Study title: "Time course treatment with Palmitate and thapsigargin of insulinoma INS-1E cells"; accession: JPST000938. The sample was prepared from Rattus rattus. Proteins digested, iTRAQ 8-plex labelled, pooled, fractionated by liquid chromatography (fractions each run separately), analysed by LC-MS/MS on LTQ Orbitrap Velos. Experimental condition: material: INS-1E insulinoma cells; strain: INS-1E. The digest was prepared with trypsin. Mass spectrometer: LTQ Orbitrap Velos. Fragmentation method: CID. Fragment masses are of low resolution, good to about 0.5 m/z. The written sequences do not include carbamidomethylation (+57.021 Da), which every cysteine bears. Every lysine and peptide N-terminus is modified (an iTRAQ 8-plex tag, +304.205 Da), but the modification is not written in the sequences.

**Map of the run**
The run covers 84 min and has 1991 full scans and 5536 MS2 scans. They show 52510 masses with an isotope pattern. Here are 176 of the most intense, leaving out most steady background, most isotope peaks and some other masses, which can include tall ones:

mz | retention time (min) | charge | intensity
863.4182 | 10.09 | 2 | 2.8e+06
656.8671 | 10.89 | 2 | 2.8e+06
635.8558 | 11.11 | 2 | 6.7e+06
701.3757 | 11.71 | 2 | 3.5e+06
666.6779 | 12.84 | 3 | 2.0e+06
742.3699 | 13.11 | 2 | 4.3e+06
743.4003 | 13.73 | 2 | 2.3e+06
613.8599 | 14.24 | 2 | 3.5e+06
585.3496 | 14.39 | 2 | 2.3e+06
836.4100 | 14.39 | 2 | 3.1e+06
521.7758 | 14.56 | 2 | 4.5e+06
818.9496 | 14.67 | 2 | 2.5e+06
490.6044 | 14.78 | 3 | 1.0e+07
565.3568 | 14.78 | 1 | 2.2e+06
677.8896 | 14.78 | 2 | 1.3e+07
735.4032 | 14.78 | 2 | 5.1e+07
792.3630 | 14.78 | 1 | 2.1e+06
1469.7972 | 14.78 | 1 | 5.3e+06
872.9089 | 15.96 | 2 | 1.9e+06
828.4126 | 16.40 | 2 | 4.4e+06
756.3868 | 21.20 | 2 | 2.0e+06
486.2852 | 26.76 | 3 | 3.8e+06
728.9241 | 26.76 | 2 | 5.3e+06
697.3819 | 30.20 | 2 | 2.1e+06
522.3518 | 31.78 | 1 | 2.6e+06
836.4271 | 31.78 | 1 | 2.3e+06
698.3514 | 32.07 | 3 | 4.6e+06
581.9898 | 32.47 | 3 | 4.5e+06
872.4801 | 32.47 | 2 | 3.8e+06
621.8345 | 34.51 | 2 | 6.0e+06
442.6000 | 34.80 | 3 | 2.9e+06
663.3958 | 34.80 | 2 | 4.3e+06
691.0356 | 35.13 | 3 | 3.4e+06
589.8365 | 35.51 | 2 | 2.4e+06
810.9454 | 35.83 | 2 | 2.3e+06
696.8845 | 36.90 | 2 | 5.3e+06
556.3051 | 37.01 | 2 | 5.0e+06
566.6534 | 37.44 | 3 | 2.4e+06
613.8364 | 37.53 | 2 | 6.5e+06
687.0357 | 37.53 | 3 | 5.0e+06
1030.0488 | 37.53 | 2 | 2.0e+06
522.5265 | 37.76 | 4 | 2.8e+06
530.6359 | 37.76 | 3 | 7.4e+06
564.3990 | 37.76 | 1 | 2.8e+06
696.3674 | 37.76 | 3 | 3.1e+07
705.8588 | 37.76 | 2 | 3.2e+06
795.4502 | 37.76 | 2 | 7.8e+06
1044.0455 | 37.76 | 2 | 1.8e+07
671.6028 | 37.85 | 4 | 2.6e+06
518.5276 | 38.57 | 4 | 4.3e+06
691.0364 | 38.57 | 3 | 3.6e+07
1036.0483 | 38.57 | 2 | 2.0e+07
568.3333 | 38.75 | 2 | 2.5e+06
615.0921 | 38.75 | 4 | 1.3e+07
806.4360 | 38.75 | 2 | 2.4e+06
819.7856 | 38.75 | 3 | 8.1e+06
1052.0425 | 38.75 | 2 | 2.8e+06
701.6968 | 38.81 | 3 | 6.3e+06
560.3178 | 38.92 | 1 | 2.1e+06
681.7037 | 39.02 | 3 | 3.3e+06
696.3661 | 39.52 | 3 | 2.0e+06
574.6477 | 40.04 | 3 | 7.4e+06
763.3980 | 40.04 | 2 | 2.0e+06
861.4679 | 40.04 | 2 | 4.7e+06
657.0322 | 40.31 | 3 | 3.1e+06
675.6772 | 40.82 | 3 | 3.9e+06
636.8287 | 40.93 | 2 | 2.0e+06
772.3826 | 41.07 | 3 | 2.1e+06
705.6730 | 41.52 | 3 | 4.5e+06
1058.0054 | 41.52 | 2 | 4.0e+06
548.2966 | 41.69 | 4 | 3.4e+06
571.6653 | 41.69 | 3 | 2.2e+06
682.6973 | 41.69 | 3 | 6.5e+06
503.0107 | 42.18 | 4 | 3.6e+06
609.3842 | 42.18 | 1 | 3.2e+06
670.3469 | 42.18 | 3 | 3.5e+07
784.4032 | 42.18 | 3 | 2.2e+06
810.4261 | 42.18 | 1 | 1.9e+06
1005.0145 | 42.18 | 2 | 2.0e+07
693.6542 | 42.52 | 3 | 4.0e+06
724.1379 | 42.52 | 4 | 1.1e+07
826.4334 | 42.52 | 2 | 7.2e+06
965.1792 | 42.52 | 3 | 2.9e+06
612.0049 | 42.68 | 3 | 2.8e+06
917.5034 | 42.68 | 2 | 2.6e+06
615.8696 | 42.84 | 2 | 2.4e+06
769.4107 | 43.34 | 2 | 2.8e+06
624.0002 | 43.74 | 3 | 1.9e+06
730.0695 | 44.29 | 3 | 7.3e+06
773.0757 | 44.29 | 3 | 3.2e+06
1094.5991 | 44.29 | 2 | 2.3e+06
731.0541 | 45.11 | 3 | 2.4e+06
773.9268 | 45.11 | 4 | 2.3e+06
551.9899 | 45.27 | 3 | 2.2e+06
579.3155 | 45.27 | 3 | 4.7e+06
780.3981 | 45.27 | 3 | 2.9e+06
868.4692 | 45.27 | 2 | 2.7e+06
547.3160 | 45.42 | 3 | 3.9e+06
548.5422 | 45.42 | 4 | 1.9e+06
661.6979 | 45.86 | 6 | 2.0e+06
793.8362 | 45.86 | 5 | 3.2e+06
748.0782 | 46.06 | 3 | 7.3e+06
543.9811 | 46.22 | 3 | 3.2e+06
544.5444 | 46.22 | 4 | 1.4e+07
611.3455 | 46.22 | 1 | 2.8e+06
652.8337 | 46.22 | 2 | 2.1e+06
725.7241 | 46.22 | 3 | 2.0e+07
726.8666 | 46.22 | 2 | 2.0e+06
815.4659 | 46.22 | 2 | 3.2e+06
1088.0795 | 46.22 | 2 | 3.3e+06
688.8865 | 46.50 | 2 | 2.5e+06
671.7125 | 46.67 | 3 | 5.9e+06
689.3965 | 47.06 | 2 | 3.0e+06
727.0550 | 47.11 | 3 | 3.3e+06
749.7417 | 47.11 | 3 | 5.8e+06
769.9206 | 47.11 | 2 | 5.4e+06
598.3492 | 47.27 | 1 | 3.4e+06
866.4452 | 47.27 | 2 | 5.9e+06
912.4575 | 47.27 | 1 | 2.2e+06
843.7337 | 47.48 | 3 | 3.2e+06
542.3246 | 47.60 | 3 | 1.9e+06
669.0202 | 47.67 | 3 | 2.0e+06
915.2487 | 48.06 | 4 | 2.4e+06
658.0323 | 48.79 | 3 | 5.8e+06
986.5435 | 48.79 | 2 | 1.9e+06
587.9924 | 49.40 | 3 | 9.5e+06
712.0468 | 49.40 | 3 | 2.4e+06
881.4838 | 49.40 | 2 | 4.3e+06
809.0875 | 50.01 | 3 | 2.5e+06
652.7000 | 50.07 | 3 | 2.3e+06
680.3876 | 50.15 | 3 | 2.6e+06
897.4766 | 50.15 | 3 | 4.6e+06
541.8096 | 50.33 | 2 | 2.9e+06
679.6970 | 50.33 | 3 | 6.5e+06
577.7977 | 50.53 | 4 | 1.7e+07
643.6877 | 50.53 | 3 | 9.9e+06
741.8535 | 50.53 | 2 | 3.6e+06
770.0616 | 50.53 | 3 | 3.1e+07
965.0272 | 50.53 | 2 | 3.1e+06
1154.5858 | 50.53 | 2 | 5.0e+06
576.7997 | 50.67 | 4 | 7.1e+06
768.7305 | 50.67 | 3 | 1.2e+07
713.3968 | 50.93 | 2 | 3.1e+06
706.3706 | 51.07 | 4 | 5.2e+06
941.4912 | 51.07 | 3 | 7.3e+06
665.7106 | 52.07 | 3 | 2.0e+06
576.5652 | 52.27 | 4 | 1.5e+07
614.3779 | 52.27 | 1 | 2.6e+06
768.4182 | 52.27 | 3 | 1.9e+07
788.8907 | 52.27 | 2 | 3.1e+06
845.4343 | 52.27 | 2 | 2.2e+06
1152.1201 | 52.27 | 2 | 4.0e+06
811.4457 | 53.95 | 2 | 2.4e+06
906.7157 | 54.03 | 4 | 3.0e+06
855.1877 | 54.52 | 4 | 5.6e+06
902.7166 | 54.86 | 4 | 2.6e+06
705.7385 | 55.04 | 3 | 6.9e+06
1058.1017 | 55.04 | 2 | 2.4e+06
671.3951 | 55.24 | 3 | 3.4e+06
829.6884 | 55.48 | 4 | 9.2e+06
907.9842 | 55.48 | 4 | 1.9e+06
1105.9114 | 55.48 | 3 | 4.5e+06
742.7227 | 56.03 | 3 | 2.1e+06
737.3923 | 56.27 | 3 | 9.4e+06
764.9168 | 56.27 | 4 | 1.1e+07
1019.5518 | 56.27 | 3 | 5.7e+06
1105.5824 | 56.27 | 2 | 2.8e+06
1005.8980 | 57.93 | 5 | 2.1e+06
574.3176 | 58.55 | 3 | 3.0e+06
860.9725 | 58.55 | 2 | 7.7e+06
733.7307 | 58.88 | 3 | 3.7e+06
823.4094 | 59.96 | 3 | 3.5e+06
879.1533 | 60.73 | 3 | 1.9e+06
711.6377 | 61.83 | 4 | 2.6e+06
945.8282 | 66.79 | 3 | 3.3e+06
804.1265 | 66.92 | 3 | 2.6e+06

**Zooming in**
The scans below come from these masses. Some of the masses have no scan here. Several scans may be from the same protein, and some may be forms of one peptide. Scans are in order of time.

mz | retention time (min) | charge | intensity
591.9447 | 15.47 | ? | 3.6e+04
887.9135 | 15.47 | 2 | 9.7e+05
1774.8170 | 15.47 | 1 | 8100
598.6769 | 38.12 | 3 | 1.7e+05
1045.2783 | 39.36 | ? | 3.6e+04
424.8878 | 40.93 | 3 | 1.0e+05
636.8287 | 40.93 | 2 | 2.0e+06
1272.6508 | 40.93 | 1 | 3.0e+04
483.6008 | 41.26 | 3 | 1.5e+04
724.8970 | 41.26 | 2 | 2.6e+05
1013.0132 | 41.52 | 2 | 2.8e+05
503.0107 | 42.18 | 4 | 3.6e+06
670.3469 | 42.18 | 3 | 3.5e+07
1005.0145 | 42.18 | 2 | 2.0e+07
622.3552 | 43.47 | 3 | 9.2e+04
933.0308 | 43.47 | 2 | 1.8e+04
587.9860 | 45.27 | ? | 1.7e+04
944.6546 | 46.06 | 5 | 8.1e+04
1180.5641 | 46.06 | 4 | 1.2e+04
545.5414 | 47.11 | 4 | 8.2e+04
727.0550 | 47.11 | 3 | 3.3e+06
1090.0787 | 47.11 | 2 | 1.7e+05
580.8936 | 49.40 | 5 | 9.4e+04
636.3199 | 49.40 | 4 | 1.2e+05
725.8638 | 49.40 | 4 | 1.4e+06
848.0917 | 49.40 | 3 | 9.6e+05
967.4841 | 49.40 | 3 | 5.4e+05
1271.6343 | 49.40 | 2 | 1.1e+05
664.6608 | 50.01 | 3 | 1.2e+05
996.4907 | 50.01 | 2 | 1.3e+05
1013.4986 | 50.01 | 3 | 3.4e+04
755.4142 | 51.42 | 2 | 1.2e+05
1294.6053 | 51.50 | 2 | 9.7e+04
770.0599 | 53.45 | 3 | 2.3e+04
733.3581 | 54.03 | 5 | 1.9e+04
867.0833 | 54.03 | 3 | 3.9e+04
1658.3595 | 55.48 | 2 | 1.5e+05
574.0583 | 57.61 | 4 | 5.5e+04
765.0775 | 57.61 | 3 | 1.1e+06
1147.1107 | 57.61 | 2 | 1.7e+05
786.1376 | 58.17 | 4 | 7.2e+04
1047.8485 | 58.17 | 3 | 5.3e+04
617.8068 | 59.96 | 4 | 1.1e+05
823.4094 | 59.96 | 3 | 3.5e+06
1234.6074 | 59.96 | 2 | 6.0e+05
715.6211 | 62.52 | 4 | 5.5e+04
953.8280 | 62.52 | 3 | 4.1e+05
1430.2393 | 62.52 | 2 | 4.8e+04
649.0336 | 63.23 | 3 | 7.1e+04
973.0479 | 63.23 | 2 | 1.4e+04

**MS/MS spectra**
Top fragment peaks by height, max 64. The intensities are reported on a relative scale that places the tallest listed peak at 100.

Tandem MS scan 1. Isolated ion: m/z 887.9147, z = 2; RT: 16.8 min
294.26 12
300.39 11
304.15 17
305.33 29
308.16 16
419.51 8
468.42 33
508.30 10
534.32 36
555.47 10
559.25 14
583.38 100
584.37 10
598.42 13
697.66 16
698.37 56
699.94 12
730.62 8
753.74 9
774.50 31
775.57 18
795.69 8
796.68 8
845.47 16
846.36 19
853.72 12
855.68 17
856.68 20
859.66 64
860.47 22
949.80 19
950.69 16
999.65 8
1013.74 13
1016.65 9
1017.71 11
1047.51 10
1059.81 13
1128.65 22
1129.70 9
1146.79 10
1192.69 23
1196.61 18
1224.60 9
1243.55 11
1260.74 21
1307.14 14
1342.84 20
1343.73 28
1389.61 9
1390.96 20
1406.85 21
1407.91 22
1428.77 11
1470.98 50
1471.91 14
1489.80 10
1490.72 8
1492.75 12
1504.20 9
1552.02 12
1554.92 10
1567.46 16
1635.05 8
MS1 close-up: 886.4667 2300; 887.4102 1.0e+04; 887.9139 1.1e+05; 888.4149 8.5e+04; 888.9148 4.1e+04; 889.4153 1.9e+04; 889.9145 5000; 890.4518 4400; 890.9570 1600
Fragment ions: 598.42 y2, 859.66 y4, 1192.69 y7, 468.42 b1, 583.38 b2, 698.37 b3, 845.47 b4, 1017.71 b6, 999.65 b6-H2O, 555.47 a2, 584.37 b2 13C, 860.47 y4 13C
Putative peptide: YDDM[+15.9949]ATCM[+15.9949]K (99%)
From: 14-3-3 protein theta (Ywhaq, P68255, Rattus norvegicus)

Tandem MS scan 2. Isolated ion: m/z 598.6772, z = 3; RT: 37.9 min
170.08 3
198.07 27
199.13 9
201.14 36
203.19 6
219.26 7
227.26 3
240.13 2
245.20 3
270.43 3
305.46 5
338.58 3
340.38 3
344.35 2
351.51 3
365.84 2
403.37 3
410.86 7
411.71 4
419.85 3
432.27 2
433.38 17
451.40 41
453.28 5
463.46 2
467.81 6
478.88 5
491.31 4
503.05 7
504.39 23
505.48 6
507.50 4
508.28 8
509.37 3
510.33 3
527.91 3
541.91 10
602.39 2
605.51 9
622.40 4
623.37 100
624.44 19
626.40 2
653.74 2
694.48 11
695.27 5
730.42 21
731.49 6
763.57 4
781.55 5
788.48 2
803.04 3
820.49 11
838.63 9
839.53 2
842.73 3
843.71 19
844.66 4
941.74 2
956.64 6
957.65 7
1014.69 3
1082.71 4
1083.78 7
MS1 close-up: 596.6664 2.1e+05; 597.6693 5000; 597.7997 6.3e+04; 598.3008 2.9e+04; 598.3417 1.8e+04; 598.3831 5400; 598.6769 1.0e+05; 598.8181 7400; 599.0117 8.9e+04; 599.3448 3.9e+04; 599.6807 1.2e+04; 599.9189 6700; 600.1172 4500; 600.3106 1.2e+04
Fragment ions: 451.40 y1, 623.37 y3, 694.48 y4, 781.55 y5, 838.63 y6, 419.85 y6++, 433.38 b1, 504.39 b2, 730.42 b4, 843.71 b5, 956.64 b6, 478.88 b6++, 507.50 b7++, 605.51 y3-H2O, 763.57 y5-H2O, 820.49 y6-H2O, 1082.71 b8-H2O, 541.91 b8-H2O++, 505.48 b2 13C, 624.44 y3 13C, 731.49 b4 13C, 839.53 y6 13C, 844.66 b5 13C
Putative peptide: QAPEILGSAN[+0.9840]GK (90%)
From: Nuclear receptor binding SET domain protein 2 (Nsd2, D4A9J4, Rattus norvegicus)

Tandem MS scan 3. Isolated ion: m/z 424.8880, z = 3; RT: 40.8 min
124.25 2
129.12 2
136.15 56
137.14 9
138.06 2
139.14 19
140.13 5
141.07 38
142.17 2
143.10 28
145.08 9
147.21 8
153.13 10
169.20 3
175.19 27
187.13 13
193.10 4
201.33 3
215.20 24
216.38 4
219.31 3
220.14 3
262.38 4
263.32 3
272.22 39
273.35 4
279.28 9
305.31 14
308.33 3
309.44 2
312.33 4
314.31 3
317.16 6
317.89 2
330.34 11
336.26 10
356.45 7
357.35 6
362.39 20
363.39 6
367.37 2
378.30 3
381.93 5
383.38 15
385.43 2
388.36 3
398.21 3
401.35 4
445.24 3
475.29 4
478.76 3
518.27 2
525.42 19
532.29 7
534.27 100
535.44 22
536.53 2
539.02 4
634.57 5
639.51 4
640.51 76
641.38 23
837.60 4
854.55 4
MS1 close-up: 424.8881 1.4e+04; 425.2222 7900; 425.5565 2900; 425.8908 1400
Fragment ions: 175.19 y1, 272.22 y2, 534.27 y4, 362.39 b1, 525.42 b2, 640.51 b3, 854.55 b5, 401.35 y3-H2O, 136.15 Imm-Y, 363.39 b1 13C, 535.44 y4 13C, 641.38 b3 13C
Putative peptide: GYDVDFPR (99%)
From: Glutamine--fructose-6-phosphate aminotransferase [isomerizing] 1 (Gfpt1, P82808, Rattus norvegicus) (or a close relative)

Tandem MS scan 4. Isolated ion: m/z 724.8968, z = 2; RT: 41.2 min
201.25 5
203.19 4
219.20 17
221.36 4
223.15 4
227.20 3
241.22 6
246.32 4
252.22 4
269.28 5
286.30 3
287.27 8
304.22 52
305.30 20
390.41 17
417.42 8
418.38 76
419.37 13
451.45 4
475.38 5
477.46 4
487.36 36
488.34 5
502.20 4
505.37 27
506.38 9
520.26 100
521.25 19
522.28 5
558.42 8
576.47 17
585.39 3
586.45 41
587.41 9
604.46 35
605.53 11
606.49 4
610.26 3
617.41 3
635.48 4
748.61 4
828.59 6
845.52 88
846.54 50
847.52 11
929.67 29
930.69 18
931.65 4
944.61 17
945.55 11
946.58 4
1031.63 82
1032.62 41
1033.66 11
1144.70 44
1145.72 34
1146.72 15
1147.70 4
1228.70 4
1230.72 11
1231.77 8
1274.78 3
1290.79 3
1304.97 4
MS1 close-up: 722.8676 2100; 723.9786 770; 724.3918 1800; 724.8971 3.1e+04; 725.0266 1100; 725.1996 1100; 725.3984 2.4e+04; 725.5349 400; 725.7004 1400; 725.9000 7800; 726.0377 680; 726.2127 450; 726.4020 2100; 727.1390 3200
Fragment ions: 304.22 y2, 520.26 y4, 635.48 y5, 845.52 y7, 944.61 y8, 1031.63 y9, 418.38 b1, 505.37 b2, 604.46 b3, 929.67 b6, 1274.78 b9, 286.30 y2-H2O, 287.27 y2-NH3, 617.41 y5-H2O, 828.59 y7-NH3, 487.36 b2-H2O, 586.45 b3-H2O, 390.41 a1, 477.46 a2, 576.47 a3, 419.37 b1 13C, 506.38 b2 13C, 521.25 y4 13C, 587.41 b3-H2O 13C, 605.53 b3 13C, 846.54 y7 13C, 930.69 b6 13C, 945.55 y8 13C, 1032.62 y9 13C
Putative peptide: ISVPLDSEER (99%)
From: Semaphorin 4B (Sema4b, F1LSV0, Rattus norvegicus)

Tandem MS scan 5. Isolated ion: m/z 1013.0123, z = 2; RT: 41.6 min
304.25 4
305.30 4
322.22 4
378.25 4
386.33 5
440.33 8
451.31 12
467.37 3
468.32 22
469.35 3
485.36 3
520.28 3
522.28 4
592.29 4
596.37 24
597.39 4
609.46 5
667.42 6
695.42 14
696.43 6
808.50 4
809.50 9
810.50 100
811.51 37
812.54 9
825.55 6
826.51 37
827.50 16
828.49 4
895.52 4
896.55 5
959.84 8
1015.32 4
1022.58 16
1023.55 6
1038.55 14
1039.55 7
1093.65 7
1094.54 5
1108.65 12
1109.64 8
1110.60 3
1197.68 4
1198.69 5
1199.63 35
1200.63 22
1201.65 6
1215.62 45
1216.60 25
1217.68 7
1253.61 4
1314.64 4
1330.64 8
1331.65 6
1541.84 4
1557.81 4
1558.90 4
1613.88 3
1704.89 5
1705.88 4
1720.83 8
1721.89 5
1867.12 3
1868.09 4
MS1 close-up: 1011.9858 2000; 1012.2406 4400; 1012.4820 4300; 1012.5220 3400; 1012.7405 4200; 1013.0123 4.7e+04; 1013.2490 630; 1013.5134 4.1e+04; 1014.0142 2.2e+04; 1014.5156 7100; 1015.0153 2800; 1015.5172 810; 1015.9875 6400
Fragment ions: 451.31 y1, 522.28 y2, 609.46 y3, 1215.62 y8, 1330.64 y9, 468.32 b1, 596.37 b2, 695.42 b3, 810.50 b4, 1038.55 b6, 485.36 y6-H2O++, 1197.68 y8-H2O, 1198.69 y8-NH3, 440.33 a1, 667.42 a3, 895.52 a5, 469.35 b1 13C, 597.39 b2 13C, 696.43 b3 13C, 811.51 b4 13C, 1039.55 b6 13C, 1216.60 y8 13C, 1331.65 y9 13C
Putative peptide: YQVDP[+15.9949]DACFSAK (60%)
From: Non-selective voltage-gated ion channel VDAC1 (Vdac1, Q9Z2L0, Rattus norvegicus), if the peptide is right

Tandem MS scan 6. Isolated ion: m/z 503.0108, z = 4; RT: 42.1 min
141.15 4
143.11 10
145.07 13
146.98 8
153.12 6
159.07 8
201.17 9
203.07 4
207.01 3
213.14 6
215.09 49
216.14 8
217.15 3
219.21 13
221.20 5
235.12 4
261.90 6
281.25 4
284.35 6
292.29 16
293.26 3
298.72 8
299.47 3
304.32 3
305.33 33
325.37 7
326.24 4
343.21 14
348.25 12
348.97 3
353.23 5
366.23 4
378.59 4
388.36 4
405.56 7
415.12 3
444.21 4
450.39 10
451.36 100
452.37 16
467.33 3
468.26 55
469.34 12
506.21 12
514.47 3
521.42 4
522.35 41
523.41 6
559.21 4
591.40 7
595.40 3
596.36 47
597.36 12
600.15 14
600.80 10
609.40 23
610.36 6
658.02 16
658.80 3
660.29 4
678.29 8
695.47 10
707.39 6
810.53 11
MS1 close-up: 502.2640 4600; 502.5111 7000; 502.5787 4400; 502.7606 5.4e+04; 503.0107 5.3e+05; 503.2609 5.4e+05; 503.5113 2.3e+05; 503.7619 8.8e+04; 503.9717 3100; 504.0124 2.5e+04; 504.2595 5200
Fragment ions: 451.36 y1, 522.35 y2, 609.40 y3, 305.33 y3++, 600.15 y8++, 658.02 y9++, 707.39 y10++, 468.26 b1, 596.36 b2, 298.72 b2++, 695.47 b3, 348.25 b3++, 810.53 b4, 452.37 y1 13C, 469.34 b1 13C, 523.41 y2 13C, 597.36 b2 13C, 610.36 y3 13C
Putative peptide: YQVDPDACFSAK (99%)
From: Non-selective voltage-gated ion channel VDAC1 (Vdac1, Q9Z2L0, Rattus norvegicus)

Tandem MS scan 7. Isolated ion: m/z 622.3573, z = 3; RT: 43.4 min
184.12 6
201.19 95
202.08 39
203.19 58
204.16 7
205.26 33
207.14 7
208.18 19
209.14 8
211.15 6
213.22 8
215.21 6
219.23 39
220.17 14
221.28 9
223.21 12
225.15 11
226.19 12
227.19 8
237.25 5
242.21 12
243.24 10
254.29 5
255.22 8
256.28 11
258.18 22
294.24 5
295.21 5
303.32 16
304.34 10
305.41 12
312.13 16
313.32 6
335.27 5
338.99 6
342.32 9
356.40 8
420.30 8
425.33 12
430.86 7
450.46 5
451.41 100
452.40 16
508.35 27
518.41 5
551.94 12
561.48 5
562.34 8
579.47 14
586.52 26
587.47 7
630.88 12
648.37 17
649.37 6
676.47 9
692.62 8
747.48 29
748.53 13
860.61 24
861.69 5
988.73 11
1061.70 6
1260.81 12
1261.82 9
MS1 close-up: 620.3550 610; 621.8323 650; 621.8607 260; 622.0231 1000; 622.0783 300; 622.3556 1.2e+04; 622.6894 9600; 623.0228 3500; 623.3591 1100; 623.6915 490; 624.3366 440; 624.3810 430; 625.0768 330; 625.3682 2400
Fragment ions: 451.41 y1, 226.19 y1++, 508.35 y2, 303.32 y3++, 676.47 y4, 338.99 y4++, 420.30 b1, 648.37 b3, 747.48 b4, 860.61 b5, 988.73 b6, 551.94 b7++, 1260.81 b9, 630.88 b9++, 586.52 b8-H2O++, 452.40 y1 13C, 649.37 b3 13C, 748.53 b4 13C, 861.69 b5 13C, 1261.82 b9 13C
Putative peptide: DLDVLQNSAPGK (99%)
From: Centromere protein Q (Cenpq, Q66H02, Rattus norvegicus)

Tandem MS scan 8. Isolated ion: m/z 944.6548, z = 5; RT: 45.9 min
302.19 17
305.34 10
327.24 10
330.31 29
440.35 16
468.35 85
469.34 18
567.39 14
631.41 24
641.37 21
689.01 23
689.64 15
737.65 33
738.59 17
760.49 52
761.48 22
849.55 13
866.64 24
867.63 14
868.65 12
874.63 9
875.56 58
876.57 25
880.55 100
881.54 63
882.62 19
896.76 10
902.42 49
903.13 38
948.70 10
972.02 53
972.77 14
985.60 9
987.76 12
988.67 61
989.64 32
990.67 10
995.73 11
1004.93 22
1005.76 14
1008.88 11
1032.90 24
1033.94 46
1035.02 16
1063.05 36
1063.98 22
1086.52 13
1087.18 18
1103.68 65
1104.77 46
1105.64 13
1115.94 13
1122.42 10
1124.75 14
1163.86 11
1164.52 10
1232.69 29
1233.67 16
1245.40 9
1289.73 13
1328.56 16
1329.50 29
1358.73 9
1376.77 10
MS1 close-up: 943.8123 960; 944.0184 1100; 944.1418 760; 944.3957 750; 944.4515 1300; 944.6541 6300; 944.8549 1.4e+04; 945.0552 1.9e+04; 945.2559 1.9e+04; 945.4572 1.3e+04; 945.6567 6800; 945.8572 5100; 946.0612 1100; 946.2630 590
Fragment ions: 567.39 y5, 737.65 y7, 866.64 y8, 995.73 y9, 1124.75 y10, 1032.90 y18++, 902.42 y24+++, 1004.93 y27+++, 1033.94 y28+++, 631.41 b2, 760.49 b3, 875.56 b4, 988.67 b5, 1103.68 b6, 1232.69 b7, 1289.73 b8, 1376.77 b9, 849.55 y8-NH3, 1358.73 b9-H2O, 440.35 a1, 468.35 b1 or y4, 1328.56 b33+++ or b22++, 738.59 y7 13C, 761.48 b3 13C, 867.63 y8 13C, 876.57 b4 13C, 989.64 b5 13C, 1104.77 b6 13C, 1233.67 b7 13C
Putative peptide: YYEDLDEGSSASSVAHPLEGEDARPTPTCREEEAVVPVPR (90%)
From: Nucleoporin 214 (Nup214, D4ACK1, Rattus norvegicus)

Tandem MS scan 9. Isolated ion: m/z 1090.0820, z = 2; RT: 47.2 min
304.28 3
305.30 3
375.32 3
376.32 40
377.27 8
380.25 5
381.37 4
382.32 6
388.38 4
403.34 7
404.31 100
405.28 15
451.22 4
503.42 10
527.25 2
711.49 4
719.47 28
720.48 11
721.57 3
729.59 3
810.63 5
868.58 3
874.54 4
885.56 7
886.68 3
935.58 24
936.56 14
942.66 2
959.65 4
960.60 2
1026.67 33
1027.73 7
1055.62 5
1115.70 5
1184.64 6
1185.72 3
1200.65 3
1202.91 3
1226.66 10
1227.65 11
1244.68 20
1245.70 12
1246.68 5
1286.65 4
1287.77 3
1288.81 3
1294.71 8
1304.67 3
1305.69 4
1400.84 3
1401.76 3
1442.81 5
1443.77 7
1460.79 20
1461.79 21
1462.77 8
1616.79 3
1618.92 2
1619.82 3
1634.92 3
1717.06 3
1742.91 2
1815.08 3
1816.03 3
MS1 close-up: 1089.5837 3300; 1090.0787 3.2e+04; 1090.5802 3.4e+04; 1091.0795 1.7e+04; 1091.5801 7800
Fragment ions: 304.28 y2, 885.56 y7, 1115.70 y9, 1244.68 y10, 1460.79 y12, 404.31 b1, 503.42 b2, 719.47 b4, 935.58 b6, 1294.71 b9, 1634.92 b12, 527.25 y4-H2O, 868.58 y7-NH3, 1226.66 y10-H2O, 1227.65 y10-NH3, 1442.81 y12-H2O, 1443.77 y12-NH3, 1461.79 b11-NH3, 1616.79 b12-H2O, 376.32 a1, 405.28 b1 13C, 720.48 b4 13C, 886.68 y7 13C, 936.56 b6 13C, 1245.70 y10 13C, 1462.77 b11-NH3 13C
Putative peptide: VVTDTDETELARQLER (99%)
From: Eukaryotic translation initiation factor 2 subunit 1 (Eif2s1, P68101, Rattus norvegicus)

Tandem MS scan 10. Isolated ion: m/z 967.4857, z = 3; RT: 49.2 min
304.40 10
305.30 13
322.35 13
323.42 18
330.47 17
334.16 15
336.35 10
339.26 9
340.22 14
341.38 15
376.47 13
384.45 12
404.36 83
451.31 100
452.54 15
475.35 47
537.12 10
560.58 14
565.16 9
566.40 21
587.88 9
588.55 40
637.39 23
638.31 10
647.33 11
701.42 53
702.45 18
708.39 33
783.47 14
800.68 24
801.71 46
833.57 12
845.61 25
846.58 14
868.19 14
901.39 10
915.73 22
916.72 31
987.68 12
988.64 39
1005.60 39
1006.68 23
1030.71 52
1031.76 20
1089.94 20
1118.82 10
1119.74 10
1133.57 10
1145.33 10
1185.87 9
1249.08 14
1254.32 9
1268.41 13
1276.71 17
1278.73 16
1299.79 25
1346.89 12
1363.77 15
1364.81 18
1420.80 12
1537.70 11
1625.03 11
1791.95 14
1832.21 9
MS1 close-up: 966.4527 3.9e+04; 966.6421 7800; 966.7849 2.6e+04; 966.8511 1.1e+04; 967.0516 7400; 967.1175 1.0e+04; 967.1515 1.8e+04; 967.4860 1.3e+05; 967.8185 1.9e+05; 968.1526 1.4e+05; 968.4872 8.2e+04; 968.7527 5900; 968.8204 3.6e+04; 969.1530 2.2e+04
Fragment ions: 451.31 y1, 566.40 y2, 637.39 y3, 708.39 y4, 845.61 y5, 1005.60 y6, 1118.82 y7, 1276.71 y9, 1537.70 y11, 1249.08 y20++, 404.36 b1, 475.35 b2, 588.55 b3, 800.68 b5, 915.73 b6, 1030.71 b7, 1363.77 b10, 1625.03 b12, 988.64 y6-NH3, 376.47 a1, 701.42 b4 or y16+++, 638.31 y3 13C, 846.58 y5 13C, 1006.68 y6 13C, 1031.76 b7 13C
Putative peptide: VAILVDDM[+15.9949]ADTCGTICHAADK (99%)
From: Ribose-phosphate pyrophosphokinase 1 (Prps1, P60892, Rattus norvegicus) (or a close relative)

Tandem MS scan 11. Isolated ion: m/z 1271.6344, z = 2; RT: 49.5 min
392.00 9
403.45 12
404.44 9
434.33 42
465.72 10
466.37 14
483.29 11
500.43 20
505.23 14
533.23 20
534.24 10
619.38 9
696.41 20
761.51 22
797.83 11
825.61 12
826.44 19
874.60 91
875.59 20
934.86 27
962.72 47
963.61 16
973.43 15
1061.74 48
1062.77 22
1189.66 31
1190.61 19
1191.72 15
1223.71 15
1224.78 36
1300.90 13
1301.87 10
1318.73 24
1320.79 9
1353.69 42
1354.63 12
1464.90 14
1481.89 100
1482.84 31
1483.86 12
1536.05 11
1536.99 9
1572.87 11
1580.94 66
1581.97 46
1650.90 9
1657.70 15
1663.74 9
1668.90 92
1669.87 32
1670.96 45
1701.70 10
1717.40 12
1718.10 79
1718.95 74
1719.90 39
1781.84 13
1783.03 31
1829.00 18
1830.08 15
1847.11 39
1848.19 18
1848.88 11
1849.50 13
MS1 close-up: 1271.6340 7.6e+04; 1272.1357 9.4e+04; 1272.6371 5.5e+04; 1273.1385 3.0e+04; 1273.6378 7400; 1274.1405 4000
Fragment ions: 403.45 y3, 500.43 y4, 761.51 y7, 874.60 y8, 1189.66 y11, 1318.73 y12, 1481.89 y13, 1580.94 y14, 1718.10 y15, 1847.11 y16, 434.33 b1, 533.23 b2, 696.41 b3, 825.61 b4, 962.72 b5, 1061.74 b6, 1224.78 b7, 1353.69 b8, 1668.90 b11, 1781.84 b12, 483.29 y4-NH3, 1464.90 y13-NH3, 1829.00 y16-H2O, 1650.90 b11-H2O, 875.59 y8 13C, 963.61 b5 13C, 1062.77 b6 13C, 1190.61 y11 13C, 1354.63 b8 13C, 1482.84 y13 13C, 1581.97 y14 13C, 1669.87 b11 13C, 1718.95 y15 13C, 1830.08 y16-H2O 13C, 1848.19 y16 13C
Putative peptide: EVYEHVYETVDISSSPEVR (99%)
From: Protein lin-7 homolog C (Lin7c, Q792I0, Rattus norvegicus)

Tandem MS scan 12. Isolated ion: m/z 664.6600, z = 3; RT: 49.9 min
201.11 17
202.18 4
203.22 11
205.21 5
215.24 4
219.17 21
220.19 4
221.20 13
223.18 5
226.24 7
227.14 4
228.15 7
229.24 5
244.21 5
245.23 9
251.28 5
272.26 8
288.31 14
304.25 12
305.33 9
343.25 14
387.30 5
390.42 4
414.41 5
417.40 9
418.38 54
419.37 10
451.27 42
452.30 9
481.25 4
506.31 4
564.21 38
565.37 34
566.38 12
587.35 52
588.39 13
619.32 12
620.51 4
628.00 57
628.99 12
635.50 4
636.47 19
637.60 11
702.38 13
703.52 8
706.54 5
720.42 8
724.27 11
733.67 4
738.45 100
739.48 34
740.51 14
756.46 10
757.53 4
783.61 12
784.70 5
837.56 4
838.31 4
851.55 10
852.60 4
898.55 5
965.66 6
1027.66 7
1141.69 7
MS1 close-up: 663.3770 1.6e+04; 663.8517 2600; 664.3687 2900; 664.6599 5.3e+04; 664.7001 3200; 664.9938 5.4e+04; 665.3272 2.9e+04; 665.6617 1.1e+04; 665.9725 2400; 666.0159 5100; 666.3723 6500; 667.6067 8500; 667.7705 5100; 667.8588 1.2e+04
Fragment ions: 304.25 y2, 451.27 y3, 226.24 y3++, 564.21 y4, 738.45 y6, 851.55 y7, 965.66 y8, 418.38 b1, 636.47 b3, 783.61 b4, 898.55 b5, 1027.66 b6, 1141.69 b7, 628.00 b8++, 720.42 y6-H2O, 417.40 y7-H2O++, 390.42 a1, 419.37 b1 13C, 452.30 y3 13C, 739.48 y6 13C, 784.70 b4 13C, 852.60 y7 13C
Putative peptide: IFAM[+15.9949]DENLSSIM[+15.9949]ER (99%)
From: Ubiquitin carboxyl-terminal hydrolase 15 (Usp15, Q9R085, Rattus norvegicus)

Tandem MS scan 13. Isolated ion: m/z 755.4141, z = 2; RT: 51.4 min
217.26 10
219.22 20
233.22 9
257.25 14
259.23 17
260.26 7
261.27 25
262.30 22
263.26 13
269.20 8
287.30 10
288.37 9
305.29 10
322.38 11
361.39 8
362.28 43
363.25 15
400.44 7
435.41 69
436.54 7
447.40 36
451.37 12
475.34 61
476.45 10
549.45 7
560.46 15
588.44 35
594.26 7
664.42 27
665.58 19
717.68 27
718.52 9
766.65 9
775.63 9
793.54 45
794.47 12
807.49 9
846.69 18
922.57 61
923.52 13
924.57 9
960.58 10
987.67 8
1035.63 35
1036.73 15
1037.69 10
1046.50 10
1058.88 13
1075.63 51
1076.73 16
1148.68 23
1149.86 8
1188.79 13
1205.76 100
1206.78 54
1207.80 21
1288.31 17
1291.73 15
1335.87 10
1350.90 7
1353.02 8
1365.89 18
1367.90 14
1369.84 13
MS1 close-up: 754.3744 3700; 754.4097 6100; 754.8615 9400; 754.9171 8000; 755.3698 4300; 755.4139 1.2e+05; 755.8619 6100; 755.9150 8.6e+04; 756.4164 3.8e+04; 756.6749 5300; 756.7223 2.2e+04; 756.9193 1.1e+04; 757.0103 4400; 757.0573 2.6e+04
Fragment ions: 322.38 y2, 435.41 y3, 664.42 y5, 793.54 y6, 922.57 y7, 1035.63 y8, 1148.68 y9, 362.28 b1, 475.34 b2, 588.44 b3, 717.68 b4, 846.69 b5, 960.58 b6, 1075.63 b7, 1188.79 b8, 1335.87 b9, 305.29 y2-NH3, 447.40 a2, 560.46 a3, 363.25 b1 13C, 436.54 y3 13C, 476.45 b2 13C, 718.52 b4 13C, 794.47 y6 13C, 923.52 y7 13C, 1036.73 y8 13C, 1076.73 b7 13C, 1149.86 y9 13C
Putative peptide: GLLEENDIFR (99%)
From: F-box only protein 11 (Fbxo11, Q7TSL3, Rattus norvegicus)

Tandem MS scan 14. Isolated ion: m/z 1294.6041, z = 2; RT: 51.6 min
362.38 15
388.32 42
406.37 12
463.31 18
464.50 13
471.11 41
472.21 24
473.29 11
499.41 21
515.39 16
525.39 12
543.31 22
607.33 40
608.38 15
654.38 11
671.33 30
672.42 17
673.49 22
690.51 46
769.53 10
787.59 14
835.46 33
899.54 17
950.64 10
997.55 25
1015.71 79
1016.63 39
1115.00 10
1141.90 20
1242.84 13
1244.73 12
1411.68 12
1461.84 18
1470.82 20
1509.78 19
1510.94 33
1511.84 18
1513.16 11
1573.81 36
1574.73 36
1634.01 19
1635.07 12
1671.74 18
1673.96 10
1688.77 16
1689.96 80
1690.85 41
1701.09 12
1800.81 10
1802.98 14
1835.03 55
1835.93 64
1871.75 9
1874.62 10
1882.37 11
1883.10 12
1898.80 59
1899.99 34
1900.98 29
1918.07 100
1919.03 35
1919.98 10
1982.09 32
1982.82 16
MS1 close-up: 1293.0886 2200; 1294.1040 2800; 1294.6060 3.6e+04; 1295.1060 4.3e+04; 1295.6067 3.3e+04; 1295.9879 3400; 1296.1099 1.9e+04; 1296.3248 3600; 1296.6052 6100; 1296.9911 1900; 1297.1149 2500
Fragment ions: 671.33 y5, 899.54 y7, 1573.81 y12, 1688.77 y13, 1898.80 y15, 406.37 b1, 543.31 b2, 690.51 b3, 787.59 b4, 1015.71 b6, 1242.84 b8, 1689.96 b11, 1802.98 b12, 1918.07 b13, 654.38 y5-NH3, 997.55 y8-NH3, 1671.74 y13-NH3, 525.39 b2-H2O, 673.49 b3-NH3, 769.53 b4-H2O, 515.39 a2, 1016.63 b6 13C, 1574.73 y12 13C, 1690.85 b11 13C, 1899.99 y15 13C, 1919.03 b13 13C
Putative peptide: THFPLDVQW[+31.9898]NDLDYM[+15.9949]DAR (80%)
From: Lysosomal alpha-glucosidase (Gaa, Q6P7A9, Rattus norvegicus), if the peptide is right

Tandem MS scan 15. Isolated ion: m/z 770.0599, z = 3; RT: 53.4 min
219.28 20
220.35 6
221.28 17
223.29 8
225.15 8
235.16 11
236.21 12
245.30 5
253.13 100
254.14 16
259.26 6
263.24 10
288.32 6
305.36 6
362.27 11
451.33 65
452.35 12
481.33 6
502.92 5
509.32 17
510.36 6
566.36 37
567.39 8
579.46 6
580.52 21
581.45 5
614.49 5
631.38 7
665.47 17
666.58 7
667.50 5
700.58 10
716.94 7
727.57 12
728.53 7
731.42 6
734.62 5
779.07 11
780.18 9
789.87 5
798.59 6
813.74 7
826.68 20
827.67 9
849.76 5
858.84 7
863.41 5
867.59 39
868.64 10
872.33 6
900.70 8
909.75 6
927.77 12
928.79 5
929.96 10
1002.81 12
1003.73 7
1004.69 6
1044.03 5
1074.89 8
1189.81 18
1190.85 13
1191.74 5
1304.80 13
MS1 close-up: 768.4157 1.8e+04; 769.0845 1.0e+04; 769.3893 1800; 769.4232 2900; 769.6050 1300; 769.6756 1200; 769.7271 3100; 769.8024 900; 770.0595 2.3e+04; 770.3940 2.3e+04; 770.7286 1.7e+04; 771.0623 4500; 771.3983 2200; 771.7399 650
Fragment ions: 451.33 y1, 566.36 y2, 665.47 y3, 867.59 y5, 502.92 y6++, 900.70 y13++, 362.27 b1, 509.32 b2, 580.52 b3, 727.57 b4, 826.68 b5, 927.77 b6, 1074.89 b7, 1189.81 b8, 1304.80 b9, 779.07 b11++, 872.33 b13++, 734.62 y4-H2O, 909.75 b6-H2O, 481.33 a2, 798.59 a5, 452.35 y1 13C, 510.36 b2 13C, 567.39 y2 13C, 581.45 b3 13C, 666.58 y3 13C, 728.53 b4 13C, 827.67 b5 13C, 868.64 y5 13C, 928.79 b6 13C, 1190.85 b8 13C
Putative peptide: GFAFVTFDDHDSVDK (99%)
From: Heterogeneous nuclear ribonucleoprotein A1 (Hnrnpa1, P04256, Rattus norvegicus)

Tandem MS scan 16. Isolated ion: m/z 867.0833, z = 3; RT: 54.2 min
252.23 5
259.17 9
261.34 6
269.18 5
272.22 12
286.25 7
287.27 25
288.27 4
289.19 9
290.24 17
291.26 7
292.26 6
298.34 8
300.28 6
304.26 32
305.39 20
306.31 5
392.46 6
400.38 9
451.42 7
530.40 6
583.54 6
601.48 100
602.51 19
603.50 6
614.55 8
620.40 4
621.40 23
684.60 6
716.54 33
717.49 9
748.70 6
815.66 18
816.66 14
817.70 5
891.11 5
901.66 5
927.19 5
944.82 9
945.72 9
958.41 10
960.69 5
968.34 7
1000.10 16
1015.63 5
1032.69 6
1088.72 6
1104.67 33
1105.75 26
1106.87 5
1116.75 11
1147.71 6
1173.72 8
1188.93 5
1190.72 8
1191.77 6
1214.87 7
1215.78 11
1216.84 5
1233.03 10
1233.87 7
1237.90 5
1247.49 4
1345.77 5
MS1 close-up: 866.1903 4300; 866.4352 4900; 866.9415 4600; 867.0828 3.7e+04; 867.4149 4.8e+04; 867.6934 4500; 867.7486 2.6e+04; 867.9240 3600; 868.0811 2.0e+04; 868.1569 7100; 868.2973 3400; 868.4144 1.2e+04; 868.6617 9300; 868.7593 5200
Fragment ions: 304.26 y2, 530.40 y4, 601.48 y5, 716.54 y6, 815.66 y7, 944.82 y8, 1345.77 y11, 392.46 b1, 621.40 b3, 684.60 b9++, 748.70 b10++, 1000.10 b14++, 286.25 y2-H2O, 287.27 y2-NH3, 400.38 y3-NH3, 583.54 y5-H2O, 960.69 b6-H2O, 1104.67 y9 or y18++, 602.51 y5 13C, 717.49 y6 13C
Putative peptide: SNDRNSM[+15.9949]EIQCEVDALLER (99%)
From: Kinesin family member 23 (Kif23, A0A8I6GJ20, Rattus norvegicus)

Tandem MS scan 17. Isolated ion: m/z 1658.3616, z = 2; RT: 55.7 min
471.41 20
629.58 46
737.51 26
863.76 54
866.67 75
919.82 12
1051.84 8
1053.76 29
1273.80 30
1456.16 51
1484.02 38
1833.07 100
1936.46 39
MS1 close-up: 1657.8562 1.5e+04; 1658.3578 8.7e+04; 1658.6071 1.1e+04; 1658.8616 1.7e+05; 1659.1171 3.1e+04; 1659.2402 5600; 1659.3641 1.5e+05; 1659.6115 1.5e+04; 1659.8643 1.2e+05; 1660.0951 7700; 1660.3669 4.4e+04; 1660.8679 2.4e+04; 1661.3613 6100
Fragment ions: 629.58 y5, 1833.07 y15, 866.67 b2, 1273.80 b5, 1484.02 b7, 737.51 y12-H2O++
Putative peptide: EKPYFPIPEDCTFIQNVPLEDR (60%)
From: Heterogeneous nuclear ribonucleoprotein U (Hnrnpu, Q6IMY8, Rattus norvegicus), if the peptide is right

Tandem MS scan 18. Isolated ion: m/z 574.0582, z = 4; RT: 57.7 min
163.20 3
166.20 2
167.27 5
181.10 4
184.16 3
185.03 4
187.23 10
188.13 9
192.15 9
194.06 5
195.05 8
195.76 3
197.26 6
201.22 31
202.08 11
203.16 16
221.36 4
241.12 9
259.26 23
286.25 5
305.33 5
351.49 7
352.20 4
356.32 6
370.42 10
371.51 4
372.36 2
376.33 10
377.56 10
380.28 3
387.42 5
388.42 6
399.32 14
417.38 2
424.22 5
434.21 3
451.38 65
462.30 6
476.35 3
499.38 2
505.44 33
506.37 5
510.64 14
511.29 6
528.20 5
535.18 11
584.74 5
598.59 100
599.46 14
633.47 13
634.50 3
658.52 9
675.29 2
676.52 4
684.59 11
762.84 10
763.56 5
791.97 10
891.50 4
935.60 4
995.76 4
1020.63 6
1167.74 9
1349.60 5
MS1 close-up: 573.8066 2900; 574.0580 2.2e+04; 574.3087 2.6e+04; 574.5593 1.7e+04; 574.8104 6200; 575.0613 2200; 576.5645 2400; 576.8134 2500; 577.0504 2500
Fragment ions: 451.38 y1, 598.59 y2, 356.32 y3++, 376.33 b1, 505.44 b2, 633.47 b3, 891.50 b5, 1020.63 b6, 1167.74 b7, 684.59 b9++, 791.97 b11++, 995.76 y6-H2O, 506.37 b2 13C, 599.46 y2 13C, 634.50 b3 13C
Putative peptide: AEQEEEFISNTLFK (99%)
From: Coiled-coil domain containing 6 (Ccdc6, D4AEK9, Rattus norvegicus)

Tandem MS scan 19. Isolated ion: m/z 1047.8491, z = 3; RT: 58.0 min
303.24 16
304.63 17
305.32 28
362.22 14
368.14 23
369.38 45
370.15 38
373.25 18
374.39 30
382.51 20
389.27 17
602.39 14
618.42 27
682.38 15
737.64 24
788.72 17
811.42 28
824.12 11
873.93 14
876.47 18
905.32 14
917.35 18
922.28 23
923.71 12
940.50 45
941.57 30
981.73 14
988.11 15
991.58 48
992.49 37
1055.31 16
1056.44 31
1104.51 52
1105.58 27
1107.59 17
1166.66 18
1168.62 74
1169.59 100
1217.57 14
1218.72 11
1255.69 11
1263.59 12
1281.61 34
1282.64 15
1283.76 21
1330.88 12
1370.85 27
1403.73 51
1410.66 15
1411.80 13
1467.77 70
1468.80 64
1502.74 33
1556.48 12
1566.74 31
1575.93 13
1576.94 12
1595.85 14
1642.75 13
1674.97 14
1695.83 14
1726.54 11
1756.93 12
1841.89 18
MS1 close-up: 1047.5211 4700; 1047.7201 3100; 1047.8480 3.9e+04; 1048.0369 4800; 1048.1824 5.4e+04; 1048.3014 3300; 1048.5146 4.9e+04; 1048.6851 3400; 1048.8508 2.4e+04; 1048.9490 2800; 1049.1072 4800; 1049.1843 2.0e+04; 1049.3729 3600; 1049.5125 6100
Fragment ions: 682.38 y5, 811.42 y6, 940.50 y7, 1168.62 y9, 1281.61 y10, 1410.66 y11, 1467.77 y12, 1566.74 y13, 737.64 b1, 369.38 b1++, 923.71 b3, 1283.76 b6, 1575.93 b8, 788.72 b8++, 1674.97 b9, 1841.89 y15-NH3, 922.28 b11-H2O++, 941.57 y7 13C, 1282.64 y10 13C, 1411.80 y11 13C, 1468.80 y12 13C, 1576.94 b8 13C
Putative peptide: KGEFVNEYVGELIDEEECM[+15.9949]AR (99%)
From: Nuclear receptor binding SET domain protein 2 (Nsd2, D4A9J4, Rattus norvegicus)

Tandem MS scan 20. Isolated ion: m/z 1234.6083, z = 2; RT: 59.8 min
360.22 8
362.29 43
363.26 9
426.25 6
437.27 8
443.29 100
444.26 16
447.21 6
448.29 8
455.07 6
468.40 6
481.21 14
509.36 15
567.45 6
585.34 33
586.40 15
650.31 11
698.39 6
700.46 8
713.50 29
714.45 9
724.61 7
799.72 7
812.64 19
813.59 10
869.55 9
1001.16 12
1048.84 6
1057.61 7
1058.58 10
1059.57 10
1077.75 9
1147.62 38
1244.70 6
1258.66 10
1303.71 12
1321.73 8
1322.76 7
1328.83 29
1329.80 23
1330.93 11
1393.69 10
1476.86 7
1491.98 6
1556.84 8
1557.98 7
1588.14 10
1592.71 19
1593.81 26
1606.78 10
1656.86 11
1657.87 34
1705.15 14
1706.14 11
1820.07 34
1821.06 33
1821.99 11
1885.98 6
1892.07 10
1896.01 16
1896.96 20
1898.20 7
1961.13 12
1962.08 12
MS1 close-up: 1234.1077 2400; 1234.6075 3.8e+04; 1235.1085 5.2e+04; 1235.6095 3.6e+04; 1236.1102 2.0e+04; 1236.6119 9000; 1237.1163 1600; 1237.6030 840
Fragment ions: 360.22 y3, 1321.73 y12, 1656.86 y15, 362.29 b1, 509.36 b2, 713.50 b4, 812.64 b5, 1147.62 b8, 1476.86 b11, 1705.15 b13, 1820.07 b14, 1303.71 y12-H2O, 869.55 y16-H2O++, 1885.98 y17-NH3, 1058.58 b7-H2O, 481.21 a2, 1048.84 a7, 363.26 b1 13C, 714.45 b4 13C, 813.59 b5 13C, 1322.76 y12 13C, 1706.14 b13 13C, 1821.06 b14 13C
Putative peptide: GFGFVTYATVEEVDAAM[+15.9949]NAR (99%)
From: Heterogeneous nuclear ribonucleoprotein A1 (Hnrnpa1, P04256, Rattus norvegicus)

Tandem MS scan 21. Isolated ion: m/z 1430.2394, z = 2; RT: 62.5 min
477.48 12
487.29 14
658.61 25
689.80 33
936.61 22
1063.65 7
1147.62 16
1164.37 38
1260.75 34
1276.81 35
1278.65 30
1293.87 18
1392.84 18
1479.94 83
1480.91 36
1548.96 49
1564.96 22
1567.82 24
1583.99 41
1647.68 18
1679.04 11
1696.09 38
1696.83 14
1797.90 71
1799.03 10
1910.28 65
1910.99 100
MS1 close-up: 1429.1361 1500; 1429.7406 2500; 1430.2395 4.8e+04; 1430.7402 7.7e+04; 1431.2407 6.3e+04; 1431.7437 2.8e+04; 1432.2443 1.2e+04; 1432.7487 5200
Fragment ions: 1063.65 y9, 1392.84 y12, 1479.94 y13, 1910.28 y17, 689.80 b4, 1293.87 b9, 1260.75 y11-NH3, 487.29 b2-H2O, 1276.81 b9-NH3, 1564.96 b12-H2O, 1679.04 b13-NH3, 477.48 a2, 1147.62 y10-NH3 or b8-NH3, 1696.09 y15 or b13, 1480.91 y13 13C
Putative peptide: TVLANFLTESSDITEYNPTQGVR (90%)
From: Intraflagellar transport protein 22 homolog (Ift22, Q5FVJ7, Rattus norvegicus)

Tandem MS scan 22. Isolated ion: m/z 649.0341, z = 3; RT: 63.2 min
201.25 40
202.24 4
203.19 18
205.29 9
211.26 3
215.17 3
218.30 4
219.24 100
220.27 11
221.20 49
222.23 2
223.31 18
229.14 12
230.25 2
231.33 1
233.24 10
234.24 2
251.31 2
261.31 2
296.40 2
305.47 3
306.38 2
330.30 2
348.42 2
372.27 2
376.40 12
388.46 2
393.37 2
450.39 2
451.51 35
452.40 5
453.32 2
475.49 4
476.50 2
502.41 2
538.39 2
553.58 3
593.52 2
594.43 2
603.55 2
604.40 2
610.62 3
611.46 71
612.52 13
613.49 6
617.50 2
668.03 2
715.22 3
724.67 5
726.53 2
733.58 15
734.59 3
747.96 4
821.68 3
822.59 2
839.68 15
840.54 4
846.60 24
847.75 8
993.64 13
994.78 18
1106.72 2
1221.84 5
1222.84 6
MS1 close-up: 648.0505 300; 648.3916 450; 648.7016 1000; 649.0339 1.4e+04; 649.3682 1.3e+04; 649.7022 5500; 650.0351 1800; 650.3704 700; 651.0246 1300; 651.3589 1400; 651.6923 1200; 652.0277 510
Fragment ions: 451.51 y1, 611.46 y2, 724.67 y3, 839.68 y4, 475.49 b2, 604.40 b3, 733.58 b4, 846.60 b5, 993.64 b6, 1106.72 b7, 1221.84 b8, 668.03 b9++, 747.96 b10++, 821.68 y4-H2O, 452.40 y1 13C, 612.52 y2 13C, 734.59 b4 13C, 822.59 y4-H2O 13C, 840.54 y4 13C, 847.75 b5 13C
Putative peptide: GIEELFLDLCK (99%)
From: Ras-related protein Rab-21 (Rab21, Q6AXT5, Rattus norvegicus)

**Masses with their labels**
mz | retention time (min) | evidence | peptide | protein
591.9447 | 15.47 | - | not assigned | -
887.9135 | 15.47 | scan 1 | YDDM[+15.9949]ATCM[+15.9949]K | Ywhaq
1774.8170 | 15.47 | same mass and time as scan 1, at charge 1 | YDDM[+15.9949]ATCM[+15.9949]K | Ywhaq
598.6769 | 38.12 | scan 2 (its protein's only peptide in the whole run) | QAPEILGSAN[+0.9840]GK | Nsd2 (rests on one peptide)
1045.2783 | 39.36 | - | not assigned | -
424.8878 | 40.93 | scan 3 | GYDVDFPR | Gfpt1 (or a close relative)
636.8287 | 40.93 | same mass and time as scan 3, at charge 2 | GYDVDFPR | Gfpt1 (or a close relative)
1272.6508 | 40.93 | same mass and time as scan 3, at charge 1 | GYDVDFPR | Gfpt1 (or a close relative)
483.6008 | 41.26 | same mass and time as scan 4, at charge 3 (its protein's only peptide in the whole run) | ISVPLDSEER | Sema4b (rests on one peptide)
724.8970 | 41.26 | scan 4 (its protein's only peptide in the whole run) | ISVPLDSEER | Sema4b (rests on one peptide)
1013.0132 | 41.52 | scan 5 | YQVDP[+15.9949]DACFSAK (uncertain) | Vdac1, if the peptide is right
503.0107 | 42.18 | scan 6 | YQVDPDACFSAK | Vdac1
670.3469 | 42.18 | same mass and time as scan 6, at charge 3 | YQVDPDACFSAK | Vdac1
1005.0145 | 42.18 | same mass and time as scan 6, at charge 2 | YQVDPDACFSAK | Vdac1
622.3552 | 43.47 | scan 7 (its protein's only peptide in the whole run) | DLDVLQNSAPGK | Cenpq (rests on one peptide)
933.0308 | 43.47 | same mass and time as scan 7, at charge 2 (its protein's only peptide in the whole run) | DLDVLQNSAPGK | Cenpq (rests on one peptide)
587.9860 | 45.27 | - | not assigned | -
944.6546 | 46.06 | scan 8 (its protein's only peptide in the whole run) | YYEDLDEGSSASSVAHPLEGEDARPTPTCREEEAVVPVPR | Nup214 (rests on one peptide)
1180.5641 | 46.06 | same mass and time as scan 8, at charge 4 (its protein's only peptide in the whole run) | YYEDLDEGSSASSVAHPLEGEDARPTPTCREEEAVVPVPR | Nup214 (rests on one peptide)
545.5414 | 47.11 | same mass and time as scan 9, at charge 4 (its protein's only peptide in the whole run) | VVTDTDETELARQLER | Eif2s1 (rests on one peptide)
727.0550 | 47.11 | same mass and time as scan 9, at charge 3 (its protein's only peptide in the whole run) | VVTDTDETELARQLER | Eif2s1 (rests on one peptide)
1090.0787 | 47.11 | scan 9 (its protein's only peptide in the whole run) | VVTDTDETELARQLER | Eif2s1 (rests on one peptide)
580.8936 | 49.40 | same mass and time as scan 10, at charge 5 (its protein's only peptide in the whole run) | VAILVDDM[+15.9949]ADTCGTICHAADK | Prps1 (or a close relative) (rests on one peptide)
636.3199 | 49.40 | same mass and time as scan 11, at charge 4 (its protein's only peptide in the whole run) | EVYEHVYETVDISSSPEVR | Lin7c (rests on one peptide)
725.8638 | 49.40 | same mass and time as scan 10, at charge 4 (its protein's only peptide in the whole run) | VAILVDDM[+15.9949]ADTCGTICHAADK | Prps1 (or a close relative) (rests on one peptide)
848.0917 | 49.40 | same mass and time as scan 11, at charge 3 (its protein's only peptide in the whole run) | EVYEHVYETVDISSSPEVR | Lin7c (rests on one peptide)
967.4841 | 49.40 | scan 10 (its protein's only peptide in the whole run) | VAILVDDM[+15.9949]ADTCGTICHAADK | Prps1 (or a close relative) (rests on one peptide)
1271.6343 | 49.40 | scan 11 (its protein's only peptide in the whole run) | EVYEHVYETVDISSSPEVR | Lin7c (rests on one peptide)
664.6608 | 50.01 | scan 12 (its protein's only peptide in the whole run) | IFAM[+15.9949]DENLSSIM[+15.9949]ER | Usp15 (rests on one peptide)
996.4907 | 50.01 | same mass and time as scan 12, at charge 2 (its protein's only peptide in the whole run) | IFAM[+15.9949]DENLSSIM[+15.9949]ER | Usp15 (rests on one peptide)
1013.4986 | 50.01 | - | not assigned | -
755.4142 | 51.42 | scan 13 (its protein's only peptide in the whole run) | GLLEENDIFR | Fbxo11 (rests on one peptide)
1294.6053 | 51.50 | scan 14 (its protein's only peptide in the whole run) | THFPLDVQW[+31.9898]NDLDYM[+15.9949]DAR (uncertain) | Gaa, if the peptide is right (rests on one peptide)
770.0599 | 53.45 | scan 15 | GFAFVTFDDHDSVDK | Hnrnpa1
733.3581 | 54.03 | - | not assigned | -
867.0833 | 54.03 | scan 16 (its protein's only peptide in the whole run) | SNDRNSM[+15.9949]EIQCEVDALLER | Kif23 (rests on one peptide)
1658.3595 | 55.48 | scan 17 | EKPYFPIPEDCTFIQNVPLEDR (uncertain) | Hnrnpu, if the peptide is right
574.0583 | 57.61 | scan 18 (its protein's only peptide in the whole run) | AEQEEEFISNTLFK | Ccdc6 (rests on one peptide)
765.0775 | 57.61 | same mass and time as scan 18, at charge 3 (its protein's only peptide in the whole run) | AEQEEEFISNTLFK | Ccdc6 (rests on one peptide)
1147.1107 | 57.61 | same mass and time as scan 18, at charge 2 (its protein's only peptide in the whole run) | AEQEEEFISNTLFK | Ccdc6 (rests on one peptide)
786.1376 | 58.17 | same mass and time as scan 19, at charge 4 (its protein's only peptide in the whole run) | KGEFVNEYVGELIDEEECM[+15.9949]AR | Nsd2 (rests on one peptide)
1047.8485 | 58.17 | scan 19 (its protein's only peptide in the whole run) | KGEFVNEYVGELIDEEECM[+15.9949]AR | Nsd2 (rests on one peptide)
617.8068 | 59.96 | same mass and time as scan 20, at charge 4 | GFGFVTYATVEEVDAAM[+15.9949]NAR | Hnrnpa1
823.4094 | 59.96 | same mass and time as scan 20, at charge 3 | GFGFVTYATVEEVDAAM[+15.9949]NAR | Hnrnpa1
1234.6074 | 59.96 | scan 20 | GFGFVTYATVEEVDAAM[+15.9949]NAR | Hnrnpa1
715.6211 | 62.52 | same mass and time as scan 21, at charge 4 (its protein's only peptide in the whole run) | TVLANFLTESSDITEYNPTQGVR | Ift22 (rests on one peptide)
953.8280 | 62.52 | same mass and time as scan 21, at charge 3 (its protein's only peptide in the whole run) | TVLANFLTESSDITEYNPTQGVR | Ift22 (rests on one peptide)
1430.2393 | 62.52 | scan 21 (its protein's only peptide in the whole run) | TVLANFLTESSDITEYNPTQGVR | Ift22 (rests on one peptide)
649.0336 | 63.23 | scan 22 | GIEELFLDLCK | Rab21
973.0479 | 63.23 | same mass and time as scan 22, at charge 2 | GIEELFLDLCK | Rab21

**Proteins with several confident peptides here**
- Scans 2 and 19: 2 peptides of Nuclear receptor binding SET domain protein 2 (Nsd2, D4A9J4, Rattus norvegicus). These scans cover residues 23-34 and 1025-1045 of its 1305 residues.
- Scans 15 and 20: 2 peptides of Heterogeneous nuclear ribonucleoprotein A1 (Hnrnpa1, P04256, Rattus norvegicus). These scans cover residues 56-75 and 147-161 of its 320 residues.